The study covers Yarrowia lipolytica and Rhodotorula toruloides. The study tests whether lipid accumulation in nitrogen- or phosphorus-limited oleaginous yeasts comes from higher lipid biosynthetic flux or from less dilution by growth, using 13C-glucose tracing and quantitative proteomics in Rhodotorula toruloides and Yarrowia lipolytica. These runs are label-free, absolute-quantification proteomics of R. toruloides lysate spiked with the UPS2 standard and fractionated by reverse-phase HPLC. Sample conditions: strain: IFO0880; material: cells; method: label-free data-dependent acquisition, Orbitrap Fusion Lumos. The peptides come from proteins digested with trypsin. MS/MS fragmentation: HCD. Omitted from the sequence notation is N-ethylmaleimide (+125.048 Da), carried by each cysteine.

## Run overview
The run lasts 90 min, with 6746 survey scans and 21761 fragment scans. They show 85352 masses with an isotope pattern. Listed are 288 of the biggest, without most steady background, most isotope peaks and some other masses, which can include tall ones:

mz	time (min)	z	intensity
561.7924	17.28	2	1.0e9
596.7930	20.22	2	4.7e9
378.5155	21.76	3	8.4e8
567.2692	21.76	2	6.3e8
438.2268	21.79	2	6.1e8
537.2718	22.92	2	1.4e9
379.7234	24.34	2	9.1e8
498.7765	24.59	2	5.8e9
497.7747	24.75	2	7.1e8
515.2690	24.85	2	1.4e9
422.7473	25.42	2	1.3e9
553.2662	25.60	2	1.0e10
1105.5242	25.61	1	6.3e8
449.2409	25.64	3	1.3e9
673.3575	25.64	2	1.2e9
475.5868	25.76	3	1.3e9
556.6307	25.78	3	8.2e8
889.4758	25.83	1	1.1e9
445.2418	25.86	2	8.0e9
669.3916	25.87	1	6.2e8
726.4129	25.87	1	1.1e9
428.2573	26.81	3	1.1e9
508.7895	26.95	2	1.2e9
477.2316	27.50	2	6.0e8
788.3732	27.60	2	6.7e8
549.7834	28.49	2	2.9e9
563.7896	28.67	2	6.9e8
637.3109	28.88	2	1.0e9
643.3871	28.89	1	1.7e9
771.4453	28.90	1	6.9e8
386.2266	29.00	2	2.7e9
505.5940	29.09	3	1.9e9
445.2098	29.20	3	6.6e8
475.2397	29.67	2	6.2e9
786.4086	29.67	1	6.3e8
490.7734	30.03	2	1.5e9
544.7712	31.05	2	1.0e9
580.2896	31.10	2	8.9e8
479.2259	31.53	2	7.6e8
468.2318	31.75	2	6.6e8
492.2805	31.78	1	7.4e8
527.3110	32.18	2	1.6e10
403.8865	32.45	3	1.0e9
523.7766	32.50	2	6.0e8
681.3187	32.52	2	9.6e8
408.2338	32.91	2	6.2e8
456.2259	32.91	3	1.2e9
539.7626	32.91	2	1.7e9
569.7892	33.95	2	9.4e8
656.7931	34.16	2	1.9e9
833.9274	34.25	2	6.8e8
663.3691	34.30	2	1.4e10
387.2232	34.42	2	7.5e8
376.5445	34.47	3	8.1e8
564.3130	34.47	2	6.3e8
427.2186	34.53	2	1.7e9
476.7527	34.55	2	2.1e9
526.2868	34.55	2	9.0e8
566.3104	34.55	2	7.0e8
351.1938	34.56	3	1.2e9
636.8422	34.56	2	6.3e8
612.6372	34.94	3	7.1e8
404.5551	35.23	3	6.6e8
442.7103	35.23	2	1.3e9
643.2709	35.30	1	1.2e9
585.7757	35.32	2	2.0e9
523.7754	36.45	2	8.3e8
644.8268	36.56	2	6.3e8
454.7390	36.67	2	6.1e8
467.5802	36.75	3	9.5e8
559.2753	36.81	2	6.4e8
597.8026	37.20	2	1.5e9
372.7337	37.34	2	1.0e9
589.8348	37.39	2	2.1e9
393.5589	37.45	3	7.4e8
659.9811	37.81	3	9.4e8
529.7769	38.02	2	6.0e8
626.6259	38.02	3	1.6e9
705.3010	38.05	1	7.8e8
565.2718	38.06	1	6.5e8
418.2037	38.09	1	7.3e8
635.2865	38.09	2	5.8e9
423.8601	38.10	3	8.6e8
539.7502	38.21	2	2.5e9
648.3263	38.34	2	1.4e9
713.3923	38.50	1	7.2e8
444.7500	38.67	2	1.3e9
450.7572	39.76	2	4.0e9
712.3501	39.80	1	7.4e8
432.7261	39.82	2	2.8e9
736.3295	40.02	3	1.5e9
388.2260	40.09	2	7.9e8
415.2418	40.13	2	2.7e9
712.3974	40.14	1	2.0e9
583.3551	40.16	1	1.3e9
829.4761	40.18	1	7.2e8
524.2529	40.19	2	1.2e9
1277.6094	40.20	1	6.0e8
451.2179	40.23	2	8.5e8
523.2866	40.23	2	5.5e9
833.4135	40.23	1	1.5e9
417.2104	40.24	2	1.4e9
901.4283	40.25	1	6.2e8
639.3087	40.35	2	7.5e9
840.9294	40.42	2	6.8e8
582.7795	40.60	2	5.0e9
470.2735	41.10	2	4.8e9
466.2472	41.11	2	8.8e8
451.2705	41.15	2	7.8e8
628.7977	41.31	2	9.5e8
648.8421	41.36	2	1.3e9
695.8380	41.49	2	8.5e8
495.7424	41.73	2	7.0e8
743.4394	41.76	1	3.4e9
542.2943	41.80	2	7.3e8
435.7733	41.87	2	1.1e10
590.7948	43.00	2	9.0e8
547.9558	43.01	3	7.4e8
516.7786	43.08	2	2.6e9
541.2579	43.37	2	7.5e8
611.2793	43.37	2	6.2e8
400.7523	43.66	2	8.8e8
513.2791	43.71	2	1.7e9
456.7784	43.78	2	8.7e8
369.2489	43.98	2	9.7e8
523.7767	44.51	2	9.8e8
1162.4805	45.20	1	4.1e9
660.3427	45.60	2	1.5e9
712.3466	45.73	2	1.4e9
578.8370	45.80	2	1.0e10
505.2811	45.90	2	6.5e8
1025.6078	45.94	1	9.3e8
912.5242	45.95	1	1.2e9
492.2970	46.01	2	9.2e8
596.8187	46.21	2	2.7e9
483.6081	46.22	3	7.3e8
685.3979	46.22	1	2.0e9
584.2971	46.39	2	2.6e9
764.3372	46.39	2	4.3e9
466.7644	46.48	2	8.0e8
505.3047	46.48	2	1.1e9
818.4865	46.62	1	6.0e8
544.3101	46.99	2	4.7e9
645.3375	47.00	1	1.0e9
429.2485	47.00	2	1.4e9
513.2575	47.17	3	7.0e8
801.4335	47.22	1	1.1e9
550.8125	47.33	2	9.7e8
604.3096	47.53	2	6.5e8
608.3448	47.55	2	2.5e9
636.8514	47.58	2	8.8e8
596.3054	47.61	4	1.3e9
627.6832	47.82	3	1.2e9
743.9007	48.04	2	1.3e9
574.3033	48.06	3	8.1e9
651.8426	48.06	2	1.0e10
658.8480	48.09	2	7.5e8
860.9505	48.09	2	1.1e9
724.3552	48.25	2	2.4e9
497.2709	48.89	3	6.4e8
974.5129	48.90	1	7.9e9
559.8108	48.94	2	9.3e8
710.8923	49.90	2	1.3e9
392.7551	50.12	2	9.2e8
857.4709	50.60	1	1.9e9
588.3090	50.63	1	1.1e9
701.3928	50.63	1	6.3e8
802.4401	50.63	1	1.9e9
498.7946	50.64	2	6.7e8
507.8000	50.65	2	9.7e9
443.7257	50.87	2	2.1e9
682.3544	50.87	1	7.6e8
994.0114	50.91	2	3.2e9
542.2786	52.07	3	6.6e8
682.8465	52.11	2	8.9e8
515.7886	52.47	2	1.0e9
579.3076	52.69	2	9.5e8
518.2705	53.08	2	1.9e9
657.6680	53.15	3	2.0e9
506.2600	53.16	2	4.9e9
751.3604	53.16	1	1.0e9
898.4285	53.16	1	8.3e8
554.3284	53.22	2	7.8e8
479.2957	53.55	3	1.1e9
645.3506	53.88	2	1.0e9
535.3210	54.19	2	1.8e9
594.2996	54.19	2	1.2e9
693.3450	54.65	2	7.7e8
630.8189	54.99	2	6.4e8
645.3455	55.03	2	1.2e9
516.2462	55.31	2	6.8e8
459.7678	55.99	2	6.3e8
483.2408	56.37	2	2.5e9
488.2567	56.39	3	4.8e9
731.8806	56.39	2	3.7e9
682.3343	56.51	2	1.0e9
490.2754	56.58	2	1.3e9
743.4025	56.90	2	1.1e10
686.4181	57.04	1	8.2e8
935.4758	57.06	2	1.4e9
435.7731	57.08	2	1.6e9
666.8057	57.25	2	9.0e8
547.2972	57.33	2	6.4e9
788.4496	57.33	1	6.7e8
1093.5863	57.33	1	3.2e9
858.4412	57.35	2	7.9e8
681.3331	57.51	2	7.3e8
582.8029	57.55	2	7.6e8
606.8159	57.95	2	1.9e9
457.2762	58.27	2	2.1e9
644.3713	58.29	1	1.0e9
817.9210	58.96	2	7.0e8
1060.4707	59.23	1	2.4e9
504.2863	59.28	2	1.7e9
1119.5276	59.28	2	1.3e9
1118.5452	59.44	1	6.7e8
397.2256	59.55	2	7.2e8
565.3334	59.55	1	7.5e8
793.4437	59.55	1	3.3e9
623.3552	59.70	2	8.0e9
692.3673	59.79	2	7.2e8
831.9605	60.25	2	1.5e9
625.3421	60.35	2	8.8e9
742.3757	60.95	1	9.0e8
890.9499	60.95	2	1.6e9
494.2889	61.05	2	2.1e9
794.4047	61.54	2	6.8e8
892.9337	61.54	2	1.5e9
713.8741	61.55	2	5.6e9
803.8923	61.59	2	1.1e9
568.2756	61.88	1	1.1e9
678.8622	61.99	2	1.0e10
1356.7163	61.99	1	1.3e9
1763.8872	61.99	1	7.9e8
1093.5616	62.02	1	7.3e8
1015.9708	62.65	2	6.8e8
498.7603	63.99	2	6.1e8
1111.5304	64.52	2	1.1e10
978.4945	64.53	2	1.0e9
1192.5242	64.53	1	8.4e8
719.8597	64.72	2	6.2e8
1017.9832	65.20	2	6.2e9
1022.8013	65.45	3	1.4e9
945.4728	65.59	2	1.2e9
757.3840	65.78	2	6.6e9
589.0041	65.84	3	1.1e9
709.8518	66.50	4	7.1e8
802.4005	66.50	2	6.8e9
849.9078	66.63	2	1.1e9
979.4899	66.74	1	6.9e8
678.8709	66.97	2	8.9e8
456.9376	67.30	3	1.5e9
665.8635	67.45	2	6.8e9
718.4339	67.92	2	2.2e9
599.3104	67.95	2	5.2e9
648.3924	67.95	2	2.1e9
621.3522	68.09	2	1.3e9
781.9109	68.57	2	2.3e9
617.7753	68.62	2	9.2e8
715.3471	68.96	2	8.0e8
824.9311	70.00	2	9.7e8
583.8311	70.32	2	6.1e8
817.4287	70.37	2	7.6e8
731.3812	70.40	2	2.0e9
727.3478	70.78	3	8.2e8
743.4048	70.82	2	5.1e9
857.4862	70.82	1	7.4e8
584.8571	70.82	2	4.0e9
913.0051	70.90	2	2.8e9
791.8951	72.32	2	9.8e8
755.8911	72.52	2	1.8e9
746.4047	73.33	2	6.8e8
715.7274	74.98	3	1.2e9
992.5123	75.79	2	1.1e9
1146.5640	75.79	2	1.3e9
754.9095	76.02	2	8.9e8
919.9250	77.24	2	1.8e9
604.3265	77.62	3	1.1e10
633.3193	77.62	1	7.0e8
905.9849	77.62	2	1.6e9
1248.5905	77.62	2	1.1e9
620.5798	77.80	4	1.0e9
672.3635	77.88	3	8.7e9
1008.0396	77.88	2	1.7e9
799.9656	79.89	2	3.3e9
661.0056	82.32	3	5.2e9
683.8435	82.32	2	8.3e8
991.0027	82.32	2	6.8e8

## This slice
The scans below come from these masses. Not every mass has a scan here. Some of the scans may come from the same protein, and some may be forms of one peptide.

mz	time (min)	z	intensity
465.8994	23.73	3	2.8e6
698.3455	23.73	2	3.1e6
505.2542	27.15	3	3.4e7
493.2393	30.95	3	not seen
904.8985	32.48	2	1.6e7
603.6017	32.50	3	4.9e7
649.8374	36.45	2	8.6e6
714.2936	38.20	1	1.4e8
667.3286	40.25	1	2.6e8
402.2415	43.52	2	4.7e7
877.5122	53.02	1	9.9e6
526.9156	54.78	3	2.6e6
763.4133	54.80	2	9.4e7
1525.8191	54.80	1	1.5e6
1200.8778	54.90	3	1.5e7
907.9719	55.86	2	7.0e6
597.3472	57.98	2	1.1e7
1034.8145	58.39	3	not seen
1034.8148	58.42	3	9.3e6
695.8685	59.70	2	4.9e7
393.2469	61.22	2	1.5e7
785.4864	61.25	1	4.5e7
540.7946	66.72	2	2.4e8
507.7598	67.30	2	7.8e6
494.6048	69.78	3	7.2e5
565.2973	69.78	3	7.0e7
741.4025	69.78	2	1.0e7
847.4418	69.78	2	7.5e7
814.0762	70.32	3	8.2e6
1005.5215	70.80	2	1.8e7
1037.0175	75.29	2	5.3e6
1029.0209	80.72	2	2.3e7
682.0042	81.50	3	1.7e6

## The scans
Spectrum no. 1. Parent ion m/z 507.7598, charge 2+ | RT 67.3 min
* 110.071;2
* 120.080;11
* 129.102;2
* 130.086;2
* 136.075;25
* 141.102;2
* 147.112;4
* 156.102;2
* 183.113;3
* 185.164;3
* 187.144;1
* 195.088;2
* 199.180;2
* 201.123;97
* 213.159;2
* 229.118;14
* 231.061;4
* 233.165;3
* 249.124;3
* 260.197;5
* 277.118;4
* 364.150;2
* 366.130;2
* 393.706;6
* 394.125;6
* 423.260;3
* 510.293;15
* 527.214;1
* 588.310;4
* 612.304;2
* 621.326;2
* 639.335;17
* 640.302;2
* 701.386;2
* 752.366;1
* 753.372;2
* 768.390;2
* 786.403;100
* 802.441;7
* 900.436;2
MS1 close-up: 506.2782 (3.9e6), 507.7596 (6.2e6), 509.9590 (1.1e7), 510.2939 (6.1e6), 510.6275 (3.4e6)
Putative peptide: DIFESYLK
ID confidence: 99%
Also possible: none
Peak assignments: 120.080 (imm. F), 129.102 (y1-H2O), 130.086 (y1-NH3), 136.075 (imm. Y), 147.112 (y1), 201.123 (a2), 229.118 (b2), 249.124 (FE-CO internal), 260.197 (y2), 277.118 (FE internal), 364.150 (FES internal), 393.706 (y6++), 423.260 (y3), 510.293 (y4), 527.214 (FESY internal), 621.326 (y5-H2O), 639.335 (y5), 768.390 (y6-H2O), 786.403 (y6)

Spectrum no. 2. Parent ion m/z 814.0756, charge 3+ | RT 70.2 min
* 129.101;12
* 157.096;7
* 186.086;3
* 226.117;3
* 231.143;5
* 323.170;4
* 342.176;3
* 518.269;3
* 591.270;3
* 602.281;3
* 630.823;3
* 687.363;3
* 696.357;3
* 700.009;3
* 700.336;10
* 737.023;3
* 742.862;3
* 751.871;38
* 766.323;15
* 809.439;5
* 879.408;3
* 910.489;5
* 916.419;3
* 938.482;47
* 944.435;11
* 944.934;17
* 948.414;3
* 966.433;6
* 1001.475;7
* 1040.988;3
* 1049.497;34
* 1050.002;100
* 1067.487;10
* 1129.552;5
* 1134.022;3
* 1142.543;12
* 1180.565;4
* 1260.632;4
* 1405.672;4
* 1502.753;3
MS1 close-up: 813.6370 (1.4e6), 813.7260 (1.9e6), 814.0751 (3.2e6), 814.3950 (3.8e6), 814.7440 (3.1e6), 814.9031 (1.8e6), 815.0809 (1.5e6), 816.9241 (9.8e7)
Putative peptide: RPWQGALEPPQLTSLPEYDDK
ID confidence: 99%
Also possible: none
Peak assignments: 129.101 (y1-H2O), 186.086 (QG internal), 226.117 (PQ internal), 323.170 (PPQ internal), 518.269 (b9++), 630.823 (b11++), 687.363 (b12++), 696.357 (b6), 742.862 (y13-H2O++), 751.871 (y13++), 766.323 (y6), 809.439 (b7), 879.408 (y7), 910.489 (a8), 938.482 (b8), 948.414 (y8-H2O), 966.433 (y8), 1067.487 (y9), 1142.543 (y20++), 1180.565 (y10), 1260.632 (b11), 1405.672 (y12), 1502.753 (y13)

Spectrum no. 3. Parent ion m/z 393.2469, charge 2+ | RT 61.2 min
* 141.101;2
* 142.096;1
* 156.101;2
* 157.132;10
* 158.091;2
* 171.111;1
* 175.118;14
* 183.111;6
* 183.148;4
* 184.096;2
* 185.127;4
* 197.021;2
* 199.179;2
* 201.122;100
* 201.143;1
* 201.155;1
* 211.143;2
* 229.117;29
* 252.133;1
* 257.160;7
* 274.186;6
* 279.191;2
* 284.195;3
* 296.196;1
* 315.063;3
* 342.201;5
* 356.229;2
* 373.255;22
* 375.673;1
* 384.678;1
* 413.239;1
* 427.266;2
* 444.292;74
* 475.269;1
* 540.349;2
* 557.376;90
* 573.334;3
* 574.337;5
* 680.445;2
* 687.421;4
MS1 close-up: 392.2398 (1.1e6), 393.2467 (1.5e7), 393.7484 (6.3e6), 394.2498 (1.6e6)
Putative peptide: DLLAVVR
ID confidence: 99%
Also possible: none
Peak assignments: 157.132 (LA-CO internal), 158.091 (y1-NH3), 171.111 (AV internal), 175.118 (y1), 185.127 (LA internal), 201.122 (a2), 229.117 (b2), 257.160 (y2-NH3), 274.186 (y2), 279.191 (y5++), 284.195 (LAV internal), 342.201 (b3), 356.229 (y3-NH3), 373.255 (y3), 413.239 (b4), 427.266 (y4-NH3), 444.292 (y4), 540.349 (y5-NH3), 557.376 (y5)

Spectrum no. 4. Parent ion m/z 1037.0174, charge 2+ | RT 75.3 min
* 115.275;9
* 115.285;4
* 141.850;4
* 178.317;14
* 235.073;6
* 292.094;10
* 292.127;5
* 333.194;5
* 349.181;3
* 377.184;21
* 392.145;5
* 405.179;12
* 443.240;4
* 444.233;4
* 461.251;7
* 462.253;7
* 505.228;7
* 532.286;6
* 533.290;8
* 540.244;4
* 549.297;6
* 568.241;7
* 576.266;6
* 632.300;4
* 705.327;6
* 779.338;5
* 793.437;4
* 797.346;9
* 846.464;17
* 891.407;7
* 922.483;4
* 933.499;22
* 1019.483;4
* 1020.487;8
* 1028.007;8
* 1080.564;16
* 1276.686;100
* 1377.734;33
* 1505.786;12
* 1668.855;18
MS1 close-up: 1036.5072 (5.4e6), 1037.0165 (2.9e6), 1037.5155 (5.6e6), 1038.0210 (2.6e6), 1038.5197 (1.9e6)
Putative peptide: SM[Oxidation]GIYQTPVFSPSLSLSSR
ID confidence: 99%
Also possible: none
Peak assignments: 235.073 (b2), 292.094 (b3), 292.127 (YQ internal), 349.181 (y3), 377.184 (a4), 405.179 (b4), 540.244 (a5), 549.297 (y5), 568.241 (b5), 632.300 (b6-CH4SO), 779.338 (b7-H2O), 797.346 (b7), 846.464 (y8), 933.499 (y9), 1028.007 (precursor-H2O++), 1080.564 (y10), 1276.686 (y12), 1377.734 (y13), 1505.786 (y14), 1668.855 (y15)

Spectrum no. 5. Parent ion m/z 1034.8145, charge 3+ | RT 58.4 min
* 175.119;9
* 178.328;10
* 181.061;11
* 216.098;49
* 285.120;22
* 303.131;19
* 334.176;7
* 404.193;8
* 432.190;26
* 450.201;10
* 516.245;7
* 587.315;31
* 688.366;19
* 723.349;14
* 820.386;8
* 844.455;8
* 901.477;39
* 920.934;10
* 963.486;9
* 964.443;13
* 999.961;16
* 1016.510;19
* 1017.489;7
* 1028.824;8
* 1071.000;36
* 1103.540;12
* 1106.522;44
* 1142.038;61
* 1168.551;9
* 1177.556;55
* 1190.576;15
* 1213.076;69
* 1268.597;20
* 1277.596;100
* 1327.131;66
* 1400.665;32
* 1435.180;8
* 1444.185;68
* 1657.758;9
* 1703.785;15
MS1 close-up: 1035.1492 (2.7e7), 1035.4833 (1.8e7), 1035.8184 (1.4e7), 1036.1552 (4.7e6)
Putative peptide: SQSFVEAAAAAAASHGGGSPSASSDGGVTPSVER
ID confidence: 99%
Also possible: none
Peak assignments: 175.119 (y1), 216.098 (b2), 285.120 (b3-H2O), 303.131 (b3), 334.176 (SFV internal), 432.190 (b4-H2O), 450.201 (b4), 587.315 (y5), 688.366 (y6), 723.349 (y15++), 820.386 (b8), 844.455 (y8), 901.477 (y9), 920.934 (y20++), 964.443 (y21++), 999.961 (y22++), 1016.510 (y10), 1028.824 (precursor-H2O+++), 1071.000 (y24++), 1103.540 (y11), 1106.522 (y25++), 1142.038 (y26++), 1168.551 (y27-H2O++), 1177.556 (y27++), 1190.576 (y12), 1213.076 (y28++), 1268.597 (y29-H2O++), 1277.596 (y29++), 1327.131 (y30++), 1400.665 (y31++), 1435.180 (y32-H2O++), 1444.185 (y32++), 1657.758 (b19), 1703.785 (y19)

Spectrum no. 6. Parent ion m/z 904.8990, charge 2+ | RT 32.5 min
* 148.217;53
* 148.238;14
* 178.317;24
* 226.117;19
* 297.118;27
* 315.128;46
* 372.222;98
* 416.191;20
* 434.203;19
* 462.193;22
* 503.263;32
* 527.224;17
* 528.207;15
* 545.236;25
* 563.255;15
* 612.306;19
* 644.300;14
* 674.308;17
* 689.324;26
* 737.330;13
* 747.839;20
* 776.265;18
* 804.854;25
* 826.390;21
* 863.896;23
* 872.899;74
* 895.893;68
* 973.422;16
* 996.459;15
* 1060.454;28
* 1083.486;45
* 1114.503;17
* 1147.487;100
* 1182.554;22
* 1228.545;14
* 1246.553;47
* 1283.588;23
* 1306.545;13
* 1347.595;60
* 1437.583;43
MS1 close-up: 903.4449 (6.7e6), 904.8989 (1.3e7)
Putative peptide: EANFTVSSM[Oxidation]HGEMPQK
ID confidence: 99%
Also possible: none
Peak assignments: 226.117 (PQ internal), 297.118 (b3-H2O), 315.128 (b3), 372.222 (y3), 434.203 (a4), 462.193 (b4), 503.263 (y4), 545.236 (b5-H2O), 563.255 (b5), 644.300 (b6-H2O), 674.308 (y12++), 689.324 (y6), 747.839 (y13++), 804.854 (y14++), 826.390 (y7), 872.899 (precursor-CH4SO++), 895.893 (precursor-H2O++), 973.422 (y8), 996.459 (y9-CH4SO), 1060.454 (y9), 1083.486 (y10-CH4SO), 1147.487 (y10), 1182.554 (y11-CH4SO), 1228.545 (y11-H2O), 1246.553 (y11), 1306.545 (b12), 1347.595 (y12), 1437.583 (b13)

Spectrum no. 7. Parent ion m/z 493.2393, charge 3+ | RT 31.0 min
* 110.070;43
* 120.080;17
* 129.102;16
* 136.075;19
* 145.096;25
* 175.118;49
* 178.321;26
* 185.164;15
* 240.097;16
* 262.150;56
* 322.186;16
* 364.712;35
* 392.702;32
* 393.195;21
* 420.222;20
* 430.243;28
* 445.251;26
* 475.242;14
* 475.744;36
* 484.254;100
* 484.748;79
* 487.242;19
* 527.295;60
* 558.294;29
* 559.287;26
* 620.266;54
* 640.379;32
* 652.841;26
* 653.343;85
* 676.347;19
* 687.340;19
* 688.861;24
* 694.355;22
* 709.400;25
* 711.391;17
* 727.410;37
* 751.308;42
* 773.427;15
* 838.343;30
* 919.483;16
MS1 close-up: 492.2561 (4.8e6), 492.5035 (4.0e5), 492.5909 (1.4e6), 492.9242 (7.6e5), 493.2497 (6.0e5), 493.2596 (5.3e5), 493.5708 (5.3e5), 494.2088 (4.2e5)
Putative peptide: RIEQLSMQDDSR
ID confidence: 99%
Also possible: none
Peak assignments: 175.118 (y1), 262.150 (y2), 484.748 (b8-H2O++), 487.242 (precursor-H2O+++), 527.295 (b4), 620.266 (y5), 640.379 (b5), 709.400 (b6-H2O), 727.410 (b6), 751.308 (y6), 838.343 (y7)

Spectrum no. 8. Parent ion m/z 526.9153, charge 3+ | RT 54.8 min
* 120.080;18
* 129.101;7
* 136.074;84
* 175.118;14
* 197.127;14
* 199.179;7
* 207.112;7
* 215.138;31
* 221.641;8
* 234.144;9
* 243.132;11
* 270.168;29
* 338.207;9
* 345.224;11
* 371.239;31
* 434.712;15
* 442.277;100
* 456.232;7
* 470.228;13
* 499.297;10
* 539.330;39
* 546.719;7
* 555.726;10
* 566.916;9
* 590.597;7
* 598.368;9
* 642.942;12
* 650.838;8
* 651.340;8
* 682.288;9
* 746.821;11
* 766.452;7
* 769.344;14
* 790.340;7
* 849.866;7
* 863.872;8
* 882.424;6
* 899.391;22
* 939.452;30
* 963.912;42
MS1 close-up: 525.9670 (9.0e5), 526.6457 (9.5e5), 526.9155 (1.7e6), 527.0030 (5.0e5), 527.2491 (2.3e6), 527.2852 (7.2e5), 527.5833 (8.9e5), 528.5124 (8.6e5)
Putative peptide: EILIEESNVQPVR and an iron(III) ion in place of three protons (+52.911 Da), position not fixed by the fragments
ID confidence: 90%
Also possible: none
Peak assignments: 175.118 (y1), 215.138 (a2), 243.132 (b2), 338.207 (b3-H2O), 371.239 (y3), 456.232 (y8-NH3++), 499.297 (y4), 546.719 (y9-H2O++), 555.726 (y9++), 598.368 (y5)

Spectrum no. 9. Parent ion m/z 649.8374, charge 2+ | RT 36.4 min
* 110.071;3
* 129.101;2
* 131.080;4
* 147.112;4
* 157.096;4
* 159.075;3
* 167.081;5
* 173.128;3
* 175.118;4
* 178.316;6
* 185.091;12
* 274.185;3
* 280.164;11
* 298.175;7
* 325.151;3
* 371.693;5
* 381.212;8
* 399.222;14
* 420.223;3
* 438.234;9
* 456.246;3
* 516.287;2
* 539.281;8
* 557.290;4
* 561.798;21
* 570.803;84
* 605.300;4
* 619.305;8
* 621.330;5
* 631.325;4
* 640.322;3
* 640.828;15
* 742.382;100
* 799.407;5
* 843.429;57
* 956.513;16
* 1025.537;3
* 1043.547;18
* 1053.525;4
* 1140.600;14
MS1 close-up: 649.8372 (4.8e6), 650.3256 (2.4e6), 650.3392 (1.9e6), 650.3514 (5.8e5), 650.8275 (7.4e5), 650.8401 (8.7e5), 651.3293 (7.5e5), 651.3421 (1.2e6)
Putative peptide: GTPSLTPEQVNR
ID confidence: 99%
Also possible: none
Peak assignments: 131.080 (a2), 157.096 (PS-CO internal), 159.075 (b2), 167.081 (PS-H2O internal), 175.118 (y1), 185.091 (PS internal), 280.164 (PSL-H2O internal), 298.175 (PSL internal), 325.151 (b4-H2O), 371.693 (y6++), 399.222 (TPSL internal), 438.234 (b5-H2O), 456.246 (b5), 516.287 (y4), 539.281 (b6-H2O), 557.290 (b6), 561.798 (y10-H2O++), 570.803 (y10++), 621.330 (y11++), 640.828 (precursor-H2O++), 742.382 (y6), 843.429 (y7), 956.513 (y8), 1025.537 (y9-H2O), 1043.547 (y9), 1140.600 (y10)

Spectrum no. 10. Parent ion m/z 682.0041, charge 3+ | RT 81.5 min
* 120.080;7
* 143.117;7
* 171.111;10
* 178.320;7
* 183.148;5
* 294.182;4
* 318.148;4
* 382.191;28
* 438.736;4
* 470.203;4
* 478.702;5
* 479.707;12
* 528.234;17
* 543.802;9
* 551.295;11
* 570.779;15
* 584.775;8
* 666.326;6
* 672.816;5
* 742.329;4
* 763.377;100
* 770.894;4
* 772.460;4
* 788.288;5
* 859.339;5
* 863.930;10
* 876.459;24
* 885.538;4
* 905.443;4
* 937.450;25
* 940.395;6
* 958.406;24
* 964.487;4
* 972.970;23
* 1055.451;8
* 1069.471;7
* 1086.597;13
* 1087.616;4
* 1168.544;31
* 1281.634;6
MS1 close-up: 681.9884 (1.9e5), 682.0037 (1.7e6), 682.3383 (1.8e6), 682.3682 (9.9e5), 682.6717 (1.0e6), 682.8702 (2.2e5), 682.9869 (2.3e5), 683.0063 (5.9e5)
Putative peptide: VAM[Oxidation]WTHTDPLLPDWAFK
ID confidence: 99%
Also possible: none
Peak assignments: 120.080 (imm. F), 143.117 (a2), 171.111 (b2), 294.182 (y2), 318.148 (b3), 382.191 (y6++), 438.736 (y7++), 470.203 (PDWA internal), 479.707 (b8++), 528.234 (b9++), 543.802 (y9++), 551.295 (y4), 584.775 (b10++), 666.326 (y5), 742.329 (b6), 763.377 (y6), 770.894 (y13++), 863.930 (y14++), 876.459 (y7), 937.450 (y15++), 940.395 (b8-H2O), 958.406 (b8), 972.970 (y16++), 1055.451 (b9), 1086.597 (y9), 1168.544 (b10), 1281.634 (b11)

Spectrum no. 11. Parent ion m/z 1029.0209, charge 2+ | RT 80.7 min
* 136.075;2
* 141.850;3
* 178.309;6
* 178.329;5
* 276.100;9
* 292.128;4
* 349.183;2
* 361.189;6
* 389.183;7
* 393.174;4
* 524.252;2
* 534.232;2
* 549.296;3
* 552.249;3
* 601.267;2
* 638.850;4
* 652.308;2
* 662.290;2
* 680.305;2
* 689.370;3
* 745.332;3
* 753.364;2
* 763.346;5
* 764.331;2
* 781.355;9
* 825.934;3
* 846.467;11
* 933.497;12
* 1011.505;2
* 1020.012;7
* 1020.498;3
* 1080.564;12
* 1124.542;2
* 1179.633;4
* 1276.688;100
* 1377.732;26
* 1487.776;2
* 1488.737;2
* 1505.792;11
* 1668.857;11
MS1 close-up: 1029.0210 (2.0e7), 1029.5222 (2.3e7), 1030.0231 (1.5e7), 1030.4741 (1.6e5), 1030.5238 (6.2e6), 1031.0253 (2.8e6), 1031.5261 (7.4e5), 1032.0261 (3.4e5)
Against scan 4, this peptide measures about 15.99 Da lighter. Recurring here: scan 4's y5, y8, y9, y10, y12, y13, y14 and y15. Shifted by that mass: scan 4's b3 to 276.100, b4 to 389.183, b5 to 552.249, b7 to 781.355.
Putative peptide: SMGIYQTPVFSPSLSLSSR
ID confidence: 99%
Also possible: none
Peak assignments: 136.075 (imm. Y), 276.100 (b3), 292.128 (YQ internal), 349.183 (y3), 361.189 (a4), 389.183 (b4), 393.174 (YQT internal), 524.252 (a5), 534.232 (b5-H2O), 549.296 (y5), 552.249 (b5), 638.850 (y12++), 652.308 (a6), 662.290 (b6-H2O), 680.305 (b6), 689.370 (y13++), 763.346 (b7-H2O), 764.331 (b7-NH3), 781.355 (b7), 825.934 (y15-H2O++), 846.467 (y8), 933.497 (y9), 1020.012 (precursor-H2O++), 1020.498 (precursor-NH3++), 1080.564 (y10), 1124.542 (b10), 1179.633 (y11), 1276.688 (y12), 1377.732 (y13), 1487.776 (y14-H2O), 1505.792 (y14), 1668.857 (y15)

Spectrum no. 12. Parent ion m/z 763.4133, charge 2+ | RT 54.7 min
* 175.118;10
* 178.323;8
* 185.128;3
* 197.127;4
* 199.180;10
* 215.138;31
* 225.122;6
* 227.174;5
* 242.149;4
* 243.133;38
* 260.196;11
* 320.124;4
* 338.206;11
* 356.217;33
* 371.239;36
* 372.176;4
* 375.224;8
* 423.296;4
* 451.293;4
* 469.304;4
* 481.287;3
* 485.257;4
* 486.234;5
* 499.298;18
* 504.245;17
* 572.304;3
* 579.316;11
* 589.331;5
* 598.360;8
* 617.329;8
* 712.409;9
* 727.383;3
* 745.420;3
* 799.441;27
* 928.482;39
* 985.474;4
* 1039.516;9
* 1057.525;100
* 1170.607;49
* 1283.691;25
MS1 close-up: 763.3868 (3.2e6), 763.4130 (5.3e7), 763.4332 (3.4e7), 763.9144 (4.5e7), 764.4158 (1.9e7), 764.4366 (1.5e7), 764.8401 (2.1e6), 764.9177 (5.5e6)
Relative to scan 8, the neutral mass is about 52.91 Da lighter. The peaks in common include that scan's b2, y1, y3, y4 and y5.
Putative peptide: EILIEESNVQPVR
ID confidence: 99%
Also possible: none
Peak assignments: 175.118 (y1), 197.127 (PV internal), 199.180 (IL-CO internal), 215.138 (a2), 225.122 (b2-H2O), 227.174 (IL internal), 243.133 (b2), 338.206 (b3-H2O), 356.217 (b3), 371.239 (y3), 372.176 (IEE internal), 451.293 (b4-H2O), 469.304 (b4), 481.287 (y4-H2O), 485.257 (LIEE internal), 499.298 (y4), 598.360 (y5), 712.409 (y6), 727.383 (b6), 799.441 (y7), 928.482 (y8), 1039.516 (y9-H2O), 1057.525 (y9), 1170.607 (y10), 1283.691 (y11)

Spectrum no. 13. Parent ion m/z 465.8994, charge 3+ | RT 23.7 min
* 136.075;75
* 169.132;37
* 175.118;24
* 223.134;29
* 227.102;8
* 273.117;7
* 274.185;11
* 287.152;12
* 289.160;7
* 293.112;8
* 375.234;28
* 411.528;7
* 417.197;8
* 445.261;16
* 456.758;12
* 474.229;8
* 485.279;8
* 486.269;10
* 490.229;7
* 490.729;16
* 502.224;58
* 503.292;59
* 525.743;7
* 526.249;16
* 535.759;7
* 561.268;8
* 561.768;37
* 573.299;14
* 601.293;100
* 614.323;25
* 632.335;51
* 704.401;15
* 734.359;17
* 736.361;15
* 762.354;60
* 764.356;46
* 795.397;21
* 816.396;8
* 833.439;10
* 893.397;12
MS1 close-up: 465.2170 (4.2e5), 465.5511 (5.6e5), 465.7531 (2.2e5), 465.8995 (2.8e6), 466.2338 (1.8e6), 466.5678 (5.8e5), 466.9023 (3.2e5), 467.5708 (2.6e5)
Putative peptide: SREEVYEQTVR
ID confidence: 99%
Also possible: none
Peak assignments: 136.075 (imm. Y), 175.118 (y1), 274.185 (y2), 293.112 (YE internal), 375.234 (y3), 474.229 (a4), 485.279 (y4-H2O), 486.269 (y4-NH3), 502.224 (b4), 503.292 (y4), 573.299 (a5), 601.293 (b5), 614.323 (y5-H2O), 632.335 (y5), 736.361 (a6), 764.356 (b6), 795.397 (y6), 893.397 (b7)

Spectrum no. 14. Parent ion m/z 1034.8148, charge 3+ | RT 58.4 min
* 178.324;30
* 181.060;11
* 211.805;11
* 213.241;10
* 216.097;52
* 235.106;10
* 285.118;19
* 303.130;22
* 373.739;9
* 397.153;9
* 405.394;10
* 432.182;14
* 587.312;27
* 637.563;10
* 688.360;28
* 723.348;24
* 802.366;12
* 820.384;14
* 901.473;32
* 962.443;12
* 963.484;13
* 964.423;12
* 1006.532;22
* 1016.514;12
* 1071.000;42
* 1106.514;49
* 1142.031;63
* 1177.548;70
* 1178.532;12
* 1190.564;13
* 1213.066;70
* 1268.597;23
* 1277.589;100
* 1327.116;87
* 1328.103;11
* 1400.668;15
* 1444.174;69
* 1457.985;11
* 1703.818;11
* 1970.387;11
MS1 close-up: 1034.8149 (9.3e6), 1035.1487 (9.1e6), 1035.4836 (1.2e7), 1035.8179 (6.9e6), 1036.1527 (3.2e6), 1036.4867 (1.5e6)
The same precursor as scan 5 and at about the same time. Shared peaks include that scan's y25++, y26++, y27++, y28++, y29++, y30++, y31++ and y32++.
Putative peptide: SQSFVEAAAAAAASHGGGSPSASSDGGVTPSVER
ID confidence: 90%
Also possible: none
Peak assignments: 216.097 (b2), 235.106 (SF internal), 285.118 (b3-H2O), 303.130 (b3), 432.182 (b4-H2O), 587.312 (y5), 688.360 (y6), 723.348 (y15++), 802.366 (b8-H2O), 820.384 (b8), 901.473 (y9), 962.443 (b10), 1016.514 (y10), 1071.000 (y24++), 1106.514 (y25++), 1142.031 (y26++), 1177.548 (y27++), 1190.564 (y12), 1213.066 (y28++), 1268.597 (y29-H2O++), 1277.589 (y29++), 1327.116 (y30++), 1400.668 (y31++), 1444.174 (y32++)

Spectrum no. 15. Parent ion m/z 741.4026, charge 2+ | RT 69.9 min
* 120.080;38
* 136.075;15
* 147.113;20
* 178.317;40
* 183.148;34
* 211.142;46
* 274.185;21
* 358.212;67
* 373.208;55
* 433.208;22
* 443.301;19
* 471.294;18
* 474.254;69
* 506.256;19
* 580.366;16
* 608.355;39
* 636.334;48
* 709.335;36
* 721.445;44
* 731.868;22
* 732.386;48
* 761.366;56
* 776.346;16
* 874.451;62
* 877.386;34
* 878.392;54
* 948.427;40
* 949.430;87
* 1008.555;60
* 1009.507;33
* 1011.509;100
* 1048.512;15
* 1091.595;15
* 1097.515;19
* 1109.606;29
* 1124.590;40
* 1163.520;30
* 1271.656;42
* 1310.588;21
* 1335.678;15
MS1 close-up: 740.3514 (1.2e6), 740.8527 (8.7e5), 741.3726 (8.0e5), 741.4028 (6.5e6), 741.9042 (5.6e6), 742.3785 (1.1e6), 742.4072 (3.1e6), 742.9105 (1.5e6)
Putative peptide: PLFLHITADTPEK
ID confidence: 99%
Also possible: none
Peak assignments: 120.080 (imm. F), 147.113 (y1), 183.148 (a2), 211.142 (b2), 358.212 (b3), 373.208 (y3), 443.301 (a4), 471.294 (b4), 474.254 (y4), 506.256 (y9++), 608.355 (b5), 636.334 (y11++), 721.445 (b6), 732.386 (precursor-H2O++), 761.366 (y7), 874.451 (y8), 1008.555 (b9), 1011.509 (y9), 1091.595 (b10-H2O), 1109.606 (b10), 1124.590 (y10), 1271.656 (y11), 1335.678 (b12)

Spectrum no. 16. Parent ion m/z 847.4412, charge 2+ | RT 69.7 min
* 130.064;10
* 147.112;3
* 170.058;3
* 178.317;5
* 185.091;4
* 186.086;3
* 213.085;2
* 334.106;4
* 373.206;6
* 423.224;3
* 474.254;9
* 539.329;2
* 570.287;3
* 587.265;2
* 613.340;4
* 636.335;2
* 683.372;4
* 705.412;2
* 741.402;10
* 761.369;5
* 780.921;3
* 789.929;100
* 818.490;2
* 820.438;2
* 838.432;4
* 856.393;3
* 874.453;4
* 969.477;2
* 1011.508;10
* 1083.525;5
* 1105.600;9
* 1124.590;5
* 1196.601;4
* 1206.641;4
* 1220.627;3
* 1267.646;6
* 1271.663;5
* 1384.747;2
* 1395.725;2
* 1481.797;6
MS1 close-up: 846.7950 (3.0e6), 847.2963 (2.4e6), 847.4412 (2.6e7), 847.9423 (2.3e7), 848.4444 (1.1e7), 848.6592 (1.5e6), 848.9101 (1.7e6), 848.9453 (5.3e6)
Relative to scan 15, the neutral mass is about 212.08 Da heavier. The two peak together, so the shorter may have broken off the longer in the ion source. Recurring here: scan 15's y3, y4, y7, y8, y9, y10, y11 and y11++. Shifted by that mass: scan 15's b2 to 423.224 (b4 here), b3 to 570.287 (b5 here), b4 to 683.372 (b6 here), b5 to 820.438 (b7 here), b9 to 1220.627 (b11 here).
Putative peptide: DPPLFLHITADTPEK
ID confidence: 99%
Also possible: none
Peak assignments: 147.112 (y1), 185.091 (a2), 213.085 (b2), 373.206 (y3), 423.224 (b4), 474.254 (y4), 570.287 (b5), 636.335 (y11++), 683.372 (b6), 741.402 (y13++), 761.369 (y7), 780.921 (y14-H2O++), 789.929 (y14++), 820.438 (b7), 838.432 (precursor-H2O++), 874.453 (y8), 1011.508 (y9), 1105.600 (b10), 1124.590 (y10), 1220.627 (b11), 1271.663 (y11), 1384.747 (y12), 1481.797 (y13)

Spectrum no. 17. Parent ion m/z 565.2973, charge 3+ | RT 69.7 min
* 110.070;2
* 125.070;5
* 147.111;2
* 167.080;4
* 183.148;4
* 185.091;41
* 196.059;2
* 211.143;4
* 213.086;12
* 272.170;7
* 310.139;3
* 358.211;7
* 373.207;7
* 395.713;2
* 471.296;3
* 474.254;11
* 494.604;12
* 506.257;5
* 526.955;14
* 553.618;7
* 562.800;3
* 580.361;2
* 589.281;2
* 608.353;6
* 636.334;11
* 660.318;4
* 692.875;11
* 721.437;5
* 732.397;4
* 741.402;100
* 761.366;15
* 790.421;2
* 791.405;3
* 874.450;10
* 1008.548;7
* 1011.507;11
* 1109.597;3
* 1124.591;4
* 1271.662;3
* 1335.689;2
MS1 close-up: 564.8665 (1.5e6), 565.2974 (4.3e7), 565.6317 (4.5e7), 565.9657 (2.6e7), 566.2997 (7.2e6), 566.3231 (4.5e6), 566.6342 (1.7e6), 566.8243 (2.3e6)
The same neutral mass as scan 16, at another charge and at about the same time. The peaks in common include that scan's y4, y7, y8, y9, y10, y11, y11++ and y13++.
Putative peptide: DPPLFLHITADTPEK
ID confidence: 99%
Also possible: none
Peak assignments: 110.070 (imm. H), 147.111 (y1), 183.148 (PL-CO internal), 185.091 (a2), 211.143 (PL internal), 213.086 (b2), 310.139 (b3), 358.211 (PLF internal), 373.207 (y3), 471.296 (PLFL internal), 474.254 (y4), 494.604 (y13+++), 506.257 (y9++), 526.955 (y14+++), 562.800 (y10++), 589.281 (y5), 608.353 (PLFLH internal), 636.334 (y11++), 660.318 (y6), 692.875 (y12++), 721.437 (PLFLHI internal), 732.397 (y13-H2O++), 741.402 (y13++), 761.366 (y7), 874.450 (y8), 1011.507 (y9), 1124.591 (y10), 1271.662 (y11)

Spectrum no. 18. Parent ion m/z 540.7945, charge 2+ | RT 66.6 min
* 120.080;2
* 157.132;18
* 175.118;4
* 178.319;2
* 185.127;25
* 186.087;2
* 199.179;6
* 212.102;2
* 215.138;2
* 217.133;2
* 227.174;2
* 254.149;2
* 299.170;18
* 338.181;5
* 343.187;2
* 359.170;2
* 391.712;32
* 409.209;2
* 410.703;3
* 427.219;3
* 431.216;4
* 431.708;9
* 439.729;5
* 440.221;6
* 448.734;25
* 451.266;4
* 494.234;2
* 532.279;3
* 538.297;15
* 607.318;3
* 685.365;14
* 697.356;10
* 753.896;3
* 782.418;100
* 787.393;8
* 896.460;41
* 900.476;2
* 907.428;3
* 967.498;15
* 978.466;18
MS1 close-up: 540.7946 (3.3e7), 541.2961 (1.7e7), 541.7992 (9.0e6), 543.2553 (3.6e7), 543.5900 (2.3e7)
Putative peptide: LANPFSLYR
ID confidence: 99%
Also possible: none
Peak assignments: 120.080 (imm. F), 157.132 (a2), 175.118 (y1), 185.127 (b2), 186.087 (AN internal), 212.102 (NP internal), 299.170 (b3), 338.181 (y2), 343.187 (y5++), 359.170 (NPF internal), 391.712 (y6++), 439.729 (y7-H2O++), 440.221 (y7-NH3++), 448.734 (y7++), 451.266 (y3), 532.279 (precursor-NH3++), 538.297 (y4), 685.365 (y5), 782.418 (y6), 896.460 (y7), 967.498 (y8)

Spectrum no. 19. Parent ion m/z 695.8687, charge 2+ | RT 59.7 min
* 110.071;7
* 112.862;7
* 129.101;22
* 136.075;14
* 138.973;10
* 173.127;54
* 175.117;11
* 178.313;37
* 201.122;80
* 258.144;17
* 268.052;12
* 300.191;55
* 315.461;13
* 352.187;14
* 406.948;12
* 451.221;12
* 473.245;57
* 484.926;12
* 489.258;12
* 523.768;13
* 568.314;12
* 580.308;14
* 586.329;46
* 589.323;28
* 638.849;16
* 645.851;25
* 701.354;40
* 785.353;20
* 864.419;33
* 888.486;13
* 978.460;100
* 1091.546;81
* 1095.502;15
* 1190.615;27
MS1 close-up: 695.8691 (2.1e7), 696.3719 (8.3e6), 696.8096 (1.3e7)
Putative peptide: SLVINYDLPSNR
ID confidence: 99%
Also possible: none
Peak assignments: 136.075 (imm. Y), 173.127 (a2), 175.117 (y1), 201.122 (b2), 300.191 (b3), 473.245 (y4), 568.314 (y5-H2O), 586.329 (y5), 701.354 (y6), 864.419 (y7), 978.460 (y8), 1091.546 (y9), 1190.615 (y10)

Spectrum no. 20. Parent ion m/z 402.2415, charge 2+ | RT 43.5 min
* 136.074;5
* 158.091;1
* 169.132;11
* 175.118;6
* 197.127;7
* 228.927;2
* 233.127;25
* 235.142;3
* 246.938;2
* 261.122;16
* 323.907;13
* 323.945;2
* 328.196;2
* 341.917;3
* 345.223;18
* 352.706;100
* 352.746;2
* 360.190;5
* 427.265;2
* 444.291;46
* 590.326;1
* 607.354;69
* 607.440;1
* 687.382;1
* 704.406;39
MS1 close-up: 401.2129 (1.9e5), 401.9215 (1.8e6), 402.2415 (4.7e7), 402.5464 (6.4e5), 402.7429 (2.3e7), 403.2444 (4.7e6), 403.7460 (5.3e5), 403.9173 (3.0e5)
Putative peptide: VPYVGLR
ID confidence: 99%
Also possible: none
Peak assignments: 136.074 (imm. Y), 158.091 (y1-NH3), 169.132 (a2), 175.118 (y1), 197.127 (b2), 233.127 (PY-CO internal), 261.122 (PY internal), 328.196 (y3-NH3), 345.223 (y3), 352.706 (y6++), 360.190 (b3), 427.265 (y4-NH3), 444.291 (y4), 590.326 (y5-NH3), 607.354 (y5), 687.382 (y6-NH3), 704.406 (y6)

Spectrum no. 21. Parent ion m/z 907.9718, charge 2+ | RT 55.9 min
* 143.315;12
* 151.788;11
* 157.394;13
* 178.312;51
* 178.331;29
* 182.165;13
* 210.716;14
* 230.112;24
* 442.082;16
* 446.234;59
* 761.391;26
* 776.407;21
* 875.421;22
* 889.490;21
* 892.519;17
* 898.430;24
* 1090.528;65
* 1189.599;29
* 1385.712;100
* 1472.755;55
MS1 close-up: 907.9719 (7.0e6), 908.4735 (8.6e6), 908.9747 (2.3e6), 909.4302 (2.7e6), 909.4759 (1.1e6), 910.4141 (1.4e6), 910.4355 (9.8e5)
Putative peptide: SAAISPVVSQNPAFPSSR
ID confidence: 90%
Also possible: none
Peak assignments: 230.112 (b3), 446.234 (y4), 761.391 (y7), 875.421 (y8), 1090.528 (y10), 1189.599 (y11), 1385.712 (y13), 1472.755 (y14)

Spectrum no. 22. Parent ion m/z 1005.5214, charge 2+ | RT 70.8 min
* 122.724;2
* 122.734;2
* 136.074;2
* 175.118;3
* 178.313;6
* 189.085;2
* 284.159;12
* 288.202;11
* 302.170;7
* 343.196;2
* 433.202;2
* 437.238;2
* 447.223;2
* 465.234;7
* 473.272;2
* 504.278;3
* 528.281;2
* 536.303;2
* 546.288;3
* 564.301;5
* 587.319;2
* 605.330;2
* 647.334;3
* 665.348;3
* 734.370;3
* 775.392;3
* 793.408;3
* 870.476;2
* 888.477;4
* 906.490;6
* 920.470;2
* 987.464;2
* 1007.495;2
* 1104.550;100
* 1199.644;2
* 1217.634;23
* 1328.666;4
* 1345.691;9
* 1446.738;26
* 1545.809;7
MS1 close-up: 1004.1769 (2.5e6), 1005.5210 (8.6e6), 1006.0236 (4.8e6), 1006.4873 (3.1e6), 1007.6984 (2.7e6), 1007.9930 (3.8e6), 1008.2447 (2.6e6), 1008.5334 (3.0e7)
Putative peptide: STLYVTQLPSSVTETDLR
ID confidence: 99%
Also possible: none
Peak assignments: 136.074 (imm. Y), 175.118 (y1), 189.085 (b2), 284.159 (b3-H2O), 288.202 (y2), 302.170 (b3), 343.196 (TQL internal), 437.238 (a4), 447.223 (b4-H2O), 465.234 (b4), 504.278 (y4), 536.303 (a5), 546.288 (b5-H2O), 564.301 (b5), 647.334 (b6-H2O), 665.348 (b6), 734.370 (y6), 775.392 (b7-H2O), 793.408 (b7), 888.477 (b8-H2O), 906.490 (b8), 920.470 (y8), 1007.495 (y9), 1104.550 (y10), 1217.634 (y11), 1328.666 (y12-NH3), 1345.691 (y12), 1446.738 (y13), 1545.809 (y14)

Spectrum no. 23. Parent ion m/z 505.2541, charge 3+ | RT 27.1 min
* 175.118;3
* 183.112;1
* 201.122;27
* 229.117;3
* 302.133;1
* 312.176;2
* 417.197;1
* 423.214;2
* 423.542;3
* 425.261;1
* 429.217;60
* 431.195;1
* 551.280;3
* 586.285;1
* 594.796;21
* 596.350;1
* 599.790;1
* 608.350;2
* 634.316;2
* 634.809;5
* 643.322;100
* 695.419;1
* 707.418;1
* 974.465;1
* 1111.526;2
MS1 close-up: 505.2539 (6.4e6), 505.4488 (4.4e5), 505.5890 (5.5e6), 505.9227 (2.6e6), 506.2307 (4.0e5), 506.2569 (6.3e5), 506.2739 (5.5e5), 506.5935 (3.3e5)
Putative peptide: DLPSNRENYIHR
ID confidence: 99%
Also possible: none
Peak assignments: 175.118 (y1), 201.122 (a2), 229.117 (b2), 312.176 (y2), 425.261 (y3), 429.217 (y10+++), 551.280 (y8++), 586.285 (y9-NH3++), 594.796 (y9++), 634.316 (y10-H2O++), 634.809 (y10-NH3++), 643.322 (y10++)

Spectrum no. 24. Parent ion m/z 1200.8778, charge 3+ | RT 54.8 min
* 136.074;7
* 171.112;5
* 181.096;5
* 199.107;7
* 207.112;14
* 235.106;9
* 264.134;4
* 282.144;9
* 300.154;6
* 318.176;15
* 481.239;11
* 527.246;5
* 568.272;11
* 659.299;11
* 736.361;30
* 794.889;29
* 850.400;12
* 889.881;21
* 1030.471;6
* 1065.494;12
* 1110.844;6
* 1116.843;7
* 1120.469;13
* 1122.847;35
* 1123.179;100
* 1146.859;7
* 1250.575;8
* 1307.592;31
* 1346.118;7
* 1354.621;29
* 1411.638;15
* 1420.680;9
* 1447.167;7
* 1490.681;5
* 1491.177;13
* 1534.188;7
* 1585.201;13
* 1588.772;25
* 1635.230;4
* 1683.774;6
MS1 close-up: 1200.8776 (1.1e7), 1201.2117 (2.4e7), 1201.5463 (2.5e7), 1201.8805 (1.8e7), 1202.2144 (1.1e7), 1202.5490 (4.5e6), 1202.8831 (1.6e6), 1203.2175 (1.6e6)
Putative peptide: YAPTTSSANPFSNTHGTYDPALGGQSQNPASYGGGK
ID confidence: 90%
Also possible: none
Peak assignments: 136.074 (imm. Y), 171.112 (LG internal), 181.096 (PT-H2O internal), 199.107 (PT internal), 207.112 (a2), 235.106 (b2), 282.144 (PTT-H2O internal), 300.154 (PTT internal), 318.176 (y4), 481.239 (y5), 568.272 (y6), 736.361 (y8), 794.889 (y17++), 850.400 (y9), 1065.494 (y11), 1122.847 (y34+++), 1123.179 (y34+++ iso1), 1250.575 (y13), 1307.592 (y14), 1346.118 (y27-NH3++), 1354.621 (y27++), 1411.638 (y28++), 1420.680 (y15), 1447.167 (y29++), 1490.681 (y30++), 1491.177 (y30++ iso1), 1534.188 (y31++), 1588.772 (y17), 1635.230 (y33++), 1683.774 (y34++)

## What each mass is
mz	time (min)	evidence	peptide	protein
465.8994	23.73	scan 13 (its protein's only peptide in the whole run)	SREEVYEQTVR	BY PROTMAP: gi|472588101|gb|EMS25573.1| protein of uncharacterized CysZ family [Rhodosporidium toruloides NP11] (A0A0K3CIJ2) (rests on one peptide)
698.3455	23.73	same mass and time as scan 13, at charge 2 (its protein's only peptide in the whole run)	SREEVYEQTVR	BY PROTMAP: gi|472588101|gb|EMS25573.1| protein of uncharacterized CysZ family [Rhodosporidium toruloides NP11] (A0A0K3CIJ2) (rests on one peptide)
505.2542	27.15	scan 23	DLPSNRENYIHR	RNA helicase (A0A061B629)
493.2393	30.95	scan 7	RIEQLSMQDDSR	BY PROTMAP: gi|472585499|gb|EMS23053.1| HSP20-like chaperone domain protein [Rhodosporidium toruloides NP11] gi|647399387|emb|CDR44125.1| RHTO0S09e00144g1_1 [Rhodosporidium toruloides] (A0A0K3CMR5)
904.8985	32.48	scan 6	EANFTVSSM[Oxidation]HGEMPQK	RNA helicase (A0A061B629)
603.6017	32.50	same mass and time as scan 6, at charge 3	EANFTVSSM[Oxidation]HGEMPQK	RNA helicase (A0A061B629)
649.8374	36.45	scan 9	GTPSLTPEQVNR	Dolichyl-phosphate-mannose--protein mannosyltransferase (A0A061BE31)
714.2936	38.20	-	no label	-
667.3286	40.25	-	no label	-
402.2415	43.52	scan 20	VPYVGLR	Dolichyl-phosphate-mannose--protein mannosyltransferase (A0A061BE31)
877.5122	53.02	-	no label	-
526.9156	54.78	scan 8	EILIEESNVQPVR, carrying an iron(III) ion in place of three protons (+52.911 Da) at an undetermined site	Serine/threonine-protein phosphatase (A0A061AM61)
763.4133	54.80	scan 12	EILIEESNVQPVR	Serine/threonine-protein phosphatase (A0A061AM61)
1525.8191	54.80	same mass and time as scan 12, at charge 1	EILIEESNVQPVR	Serine/threonine-protein phosphatase (A0A061AM61)
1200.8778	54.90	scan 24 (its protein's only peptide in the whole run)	YAPTTSSANPFSNTHGTYDPALGGQSQNPASYGGGK	FGENESH: predicted gene_2.682 protein (A0A0K3CAI1) (rests on one peptide)
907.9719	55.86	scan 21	SAAISPVVSQNPAFPSSR	BY PROTMAP: gi|342319729|gb|EGU11676.1| Proteophosphoglycan ppg4 [Rhodotorula glutinis ATCC 204091] (A0A0K3CK69)
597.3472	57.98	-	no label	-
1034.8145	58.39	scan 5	SQSFVEAAAAAAASHGGGSPSASSDGGVTPSVER	BY PROTMAP: gi|472585499|gb|EMS23053.1| HSP20-like chaperone domain protein [Rhodosporidium toruloides NP11] gi|647399387|emb|CDR44125.1| RHTO0S09e00144g1_1 [Rhodosporidium toruloides] (A0A0K3CMR5)
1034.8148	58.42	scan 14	SQSFVEAAAAAAASHGGGSPSASSDGGVTPSVER	BY PROTMAP: gi|472585499|gb|EMS23053.1| HSP20-like chaperone domain protein [Rhodosporidium toruloides NP11] gi|647399387|emb|CDR44125.1| RHTO0S09e00144g1_1 [Rhodosporidium toruloides] (A0A0K3CMR5)
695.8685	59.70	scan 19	SLVINYDLPSNR	RNA helicase (A0A061B629)
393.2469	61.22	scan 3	DLLAVVR	RHTO0S01e00100g1_1 (A0A061AJL5)
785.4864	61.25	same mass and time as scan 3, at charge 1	DLLAVVR	RHTO0S01e00100g1_1 (A0A061AJL5)
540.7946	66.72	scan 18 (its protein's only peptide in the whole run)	LANPFSLYR	Succinate dehydrogenase [ubiquinone] iron-sulfur subunit, mitochondrial (A0A061B326) (rests on one peptide)
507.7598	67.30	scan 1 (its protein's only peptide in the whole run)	DIFESYLK	Proteophosphoglycan 5 (A0A2T0AAE3) (rests on one peptide)
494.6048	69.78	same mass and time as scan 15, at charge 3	PLFLHITADTPEK	RHTO0S01e00100g1_1 (A0A061AJL5)
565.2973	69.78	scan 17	DPPLFLHITADTPEK	RHTO0S01e00100g1_1 (A0A061AJL5)
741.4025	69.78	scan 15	PLFLHITADTPEK	RHTO0S01e00100g1_1 (A0A061AJL5)
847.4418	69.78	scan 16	DPPLFLHITADTPEK	RHTO0S01e00100g1_1 (A0A061AJL5)
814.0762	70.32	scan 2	RPWQGALEPPQLTSLPEYDDK	Galactose-1-phosphate uridylyltransferase (A0A2S9ZXY1)
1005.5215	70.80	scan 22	STLYVTQLPSSVTETDLR	BY PROTMAP: gi|342319729|gb|EGU11676.1| Proteophosphoglycan ppg4 [Rhodotorula glutinis ATCC 204091] (A0A0K3CK69)
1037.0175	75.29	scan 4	SM[Oxidation]GIYQTPVFSPSLSLSSR	Galactose-1-phosphate uridylyltransferase (A0A2S9ZXY1)
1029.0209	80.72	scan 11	SMGIYQTPVFSPSLSLSSR	Galactose-1-phosphate uridylyltransferase (A0A2S9ZXY1)
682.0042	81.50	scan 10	VAM[Oxidation]WTHTDPLLPDWAFK	Dolichyl-phosphate-mannose--protein mannosyltransferase (A0A061BE31)

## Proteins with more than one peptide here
- Scans 2, 4 and 11: 2 peptides of Galactose-1-phosphate uridylyltransferase (AAT19DRAFT_11332, A0A2S9ZXY1). These scans cover residues 47-67 and 323-341 of its 405 residues.
- Scans 3, 15, 16 and 17: 3 peptides of RHTO0S01e00100g1_1 (RHTO0S_01e00100g, A0A061AJL5). These scans cover residues 159-173 and 299-305 of its 482 residues.
- Scans 5, 7 and 14: 2 peptides of BY PROTMAP: gi|472585499|gb|EMS23053.1| HSP20-like chaperone domain protein [Rhodosporidium toruloides NP11] gi|647399387|emb|CDR44125.1| RHTO0S09e00144g1_1 [Rhodosporidium toruloides] (FGENESH: predicted gene_11.334, A0A0K3CMR5). These scans cover residues 122-133 and 763-796 of its 805 residues.
- Scans 6, 19 and 23: 3 peptides of RNA helicase (RHTO0S_07e08218g, A0A061B629). These scans cover residues 284-299 and 332-349 of its 396 residues.
- Scans 9, 10 and 20: 3 peptides of Dolichyl-phosphate-mannose--protein mannosyltransferase (RHTO0S_16e03422g, A0A061BE31). These scans cover residues 173-179, 523-539 and 784-795 of its 808 residues.
- Scans 21 and 22: 2 peptides of BY PROTMAP: gi|342319729|gb|EGU11676.1| Proteophosphoglycan ppg4 [Rhodotorula glutinis ATCC 204091] (FGENESH: predicted gene_6.404, A0A0K3CK69). These scans cover residues 181-198 and 2841-2858 of its 3827 residues.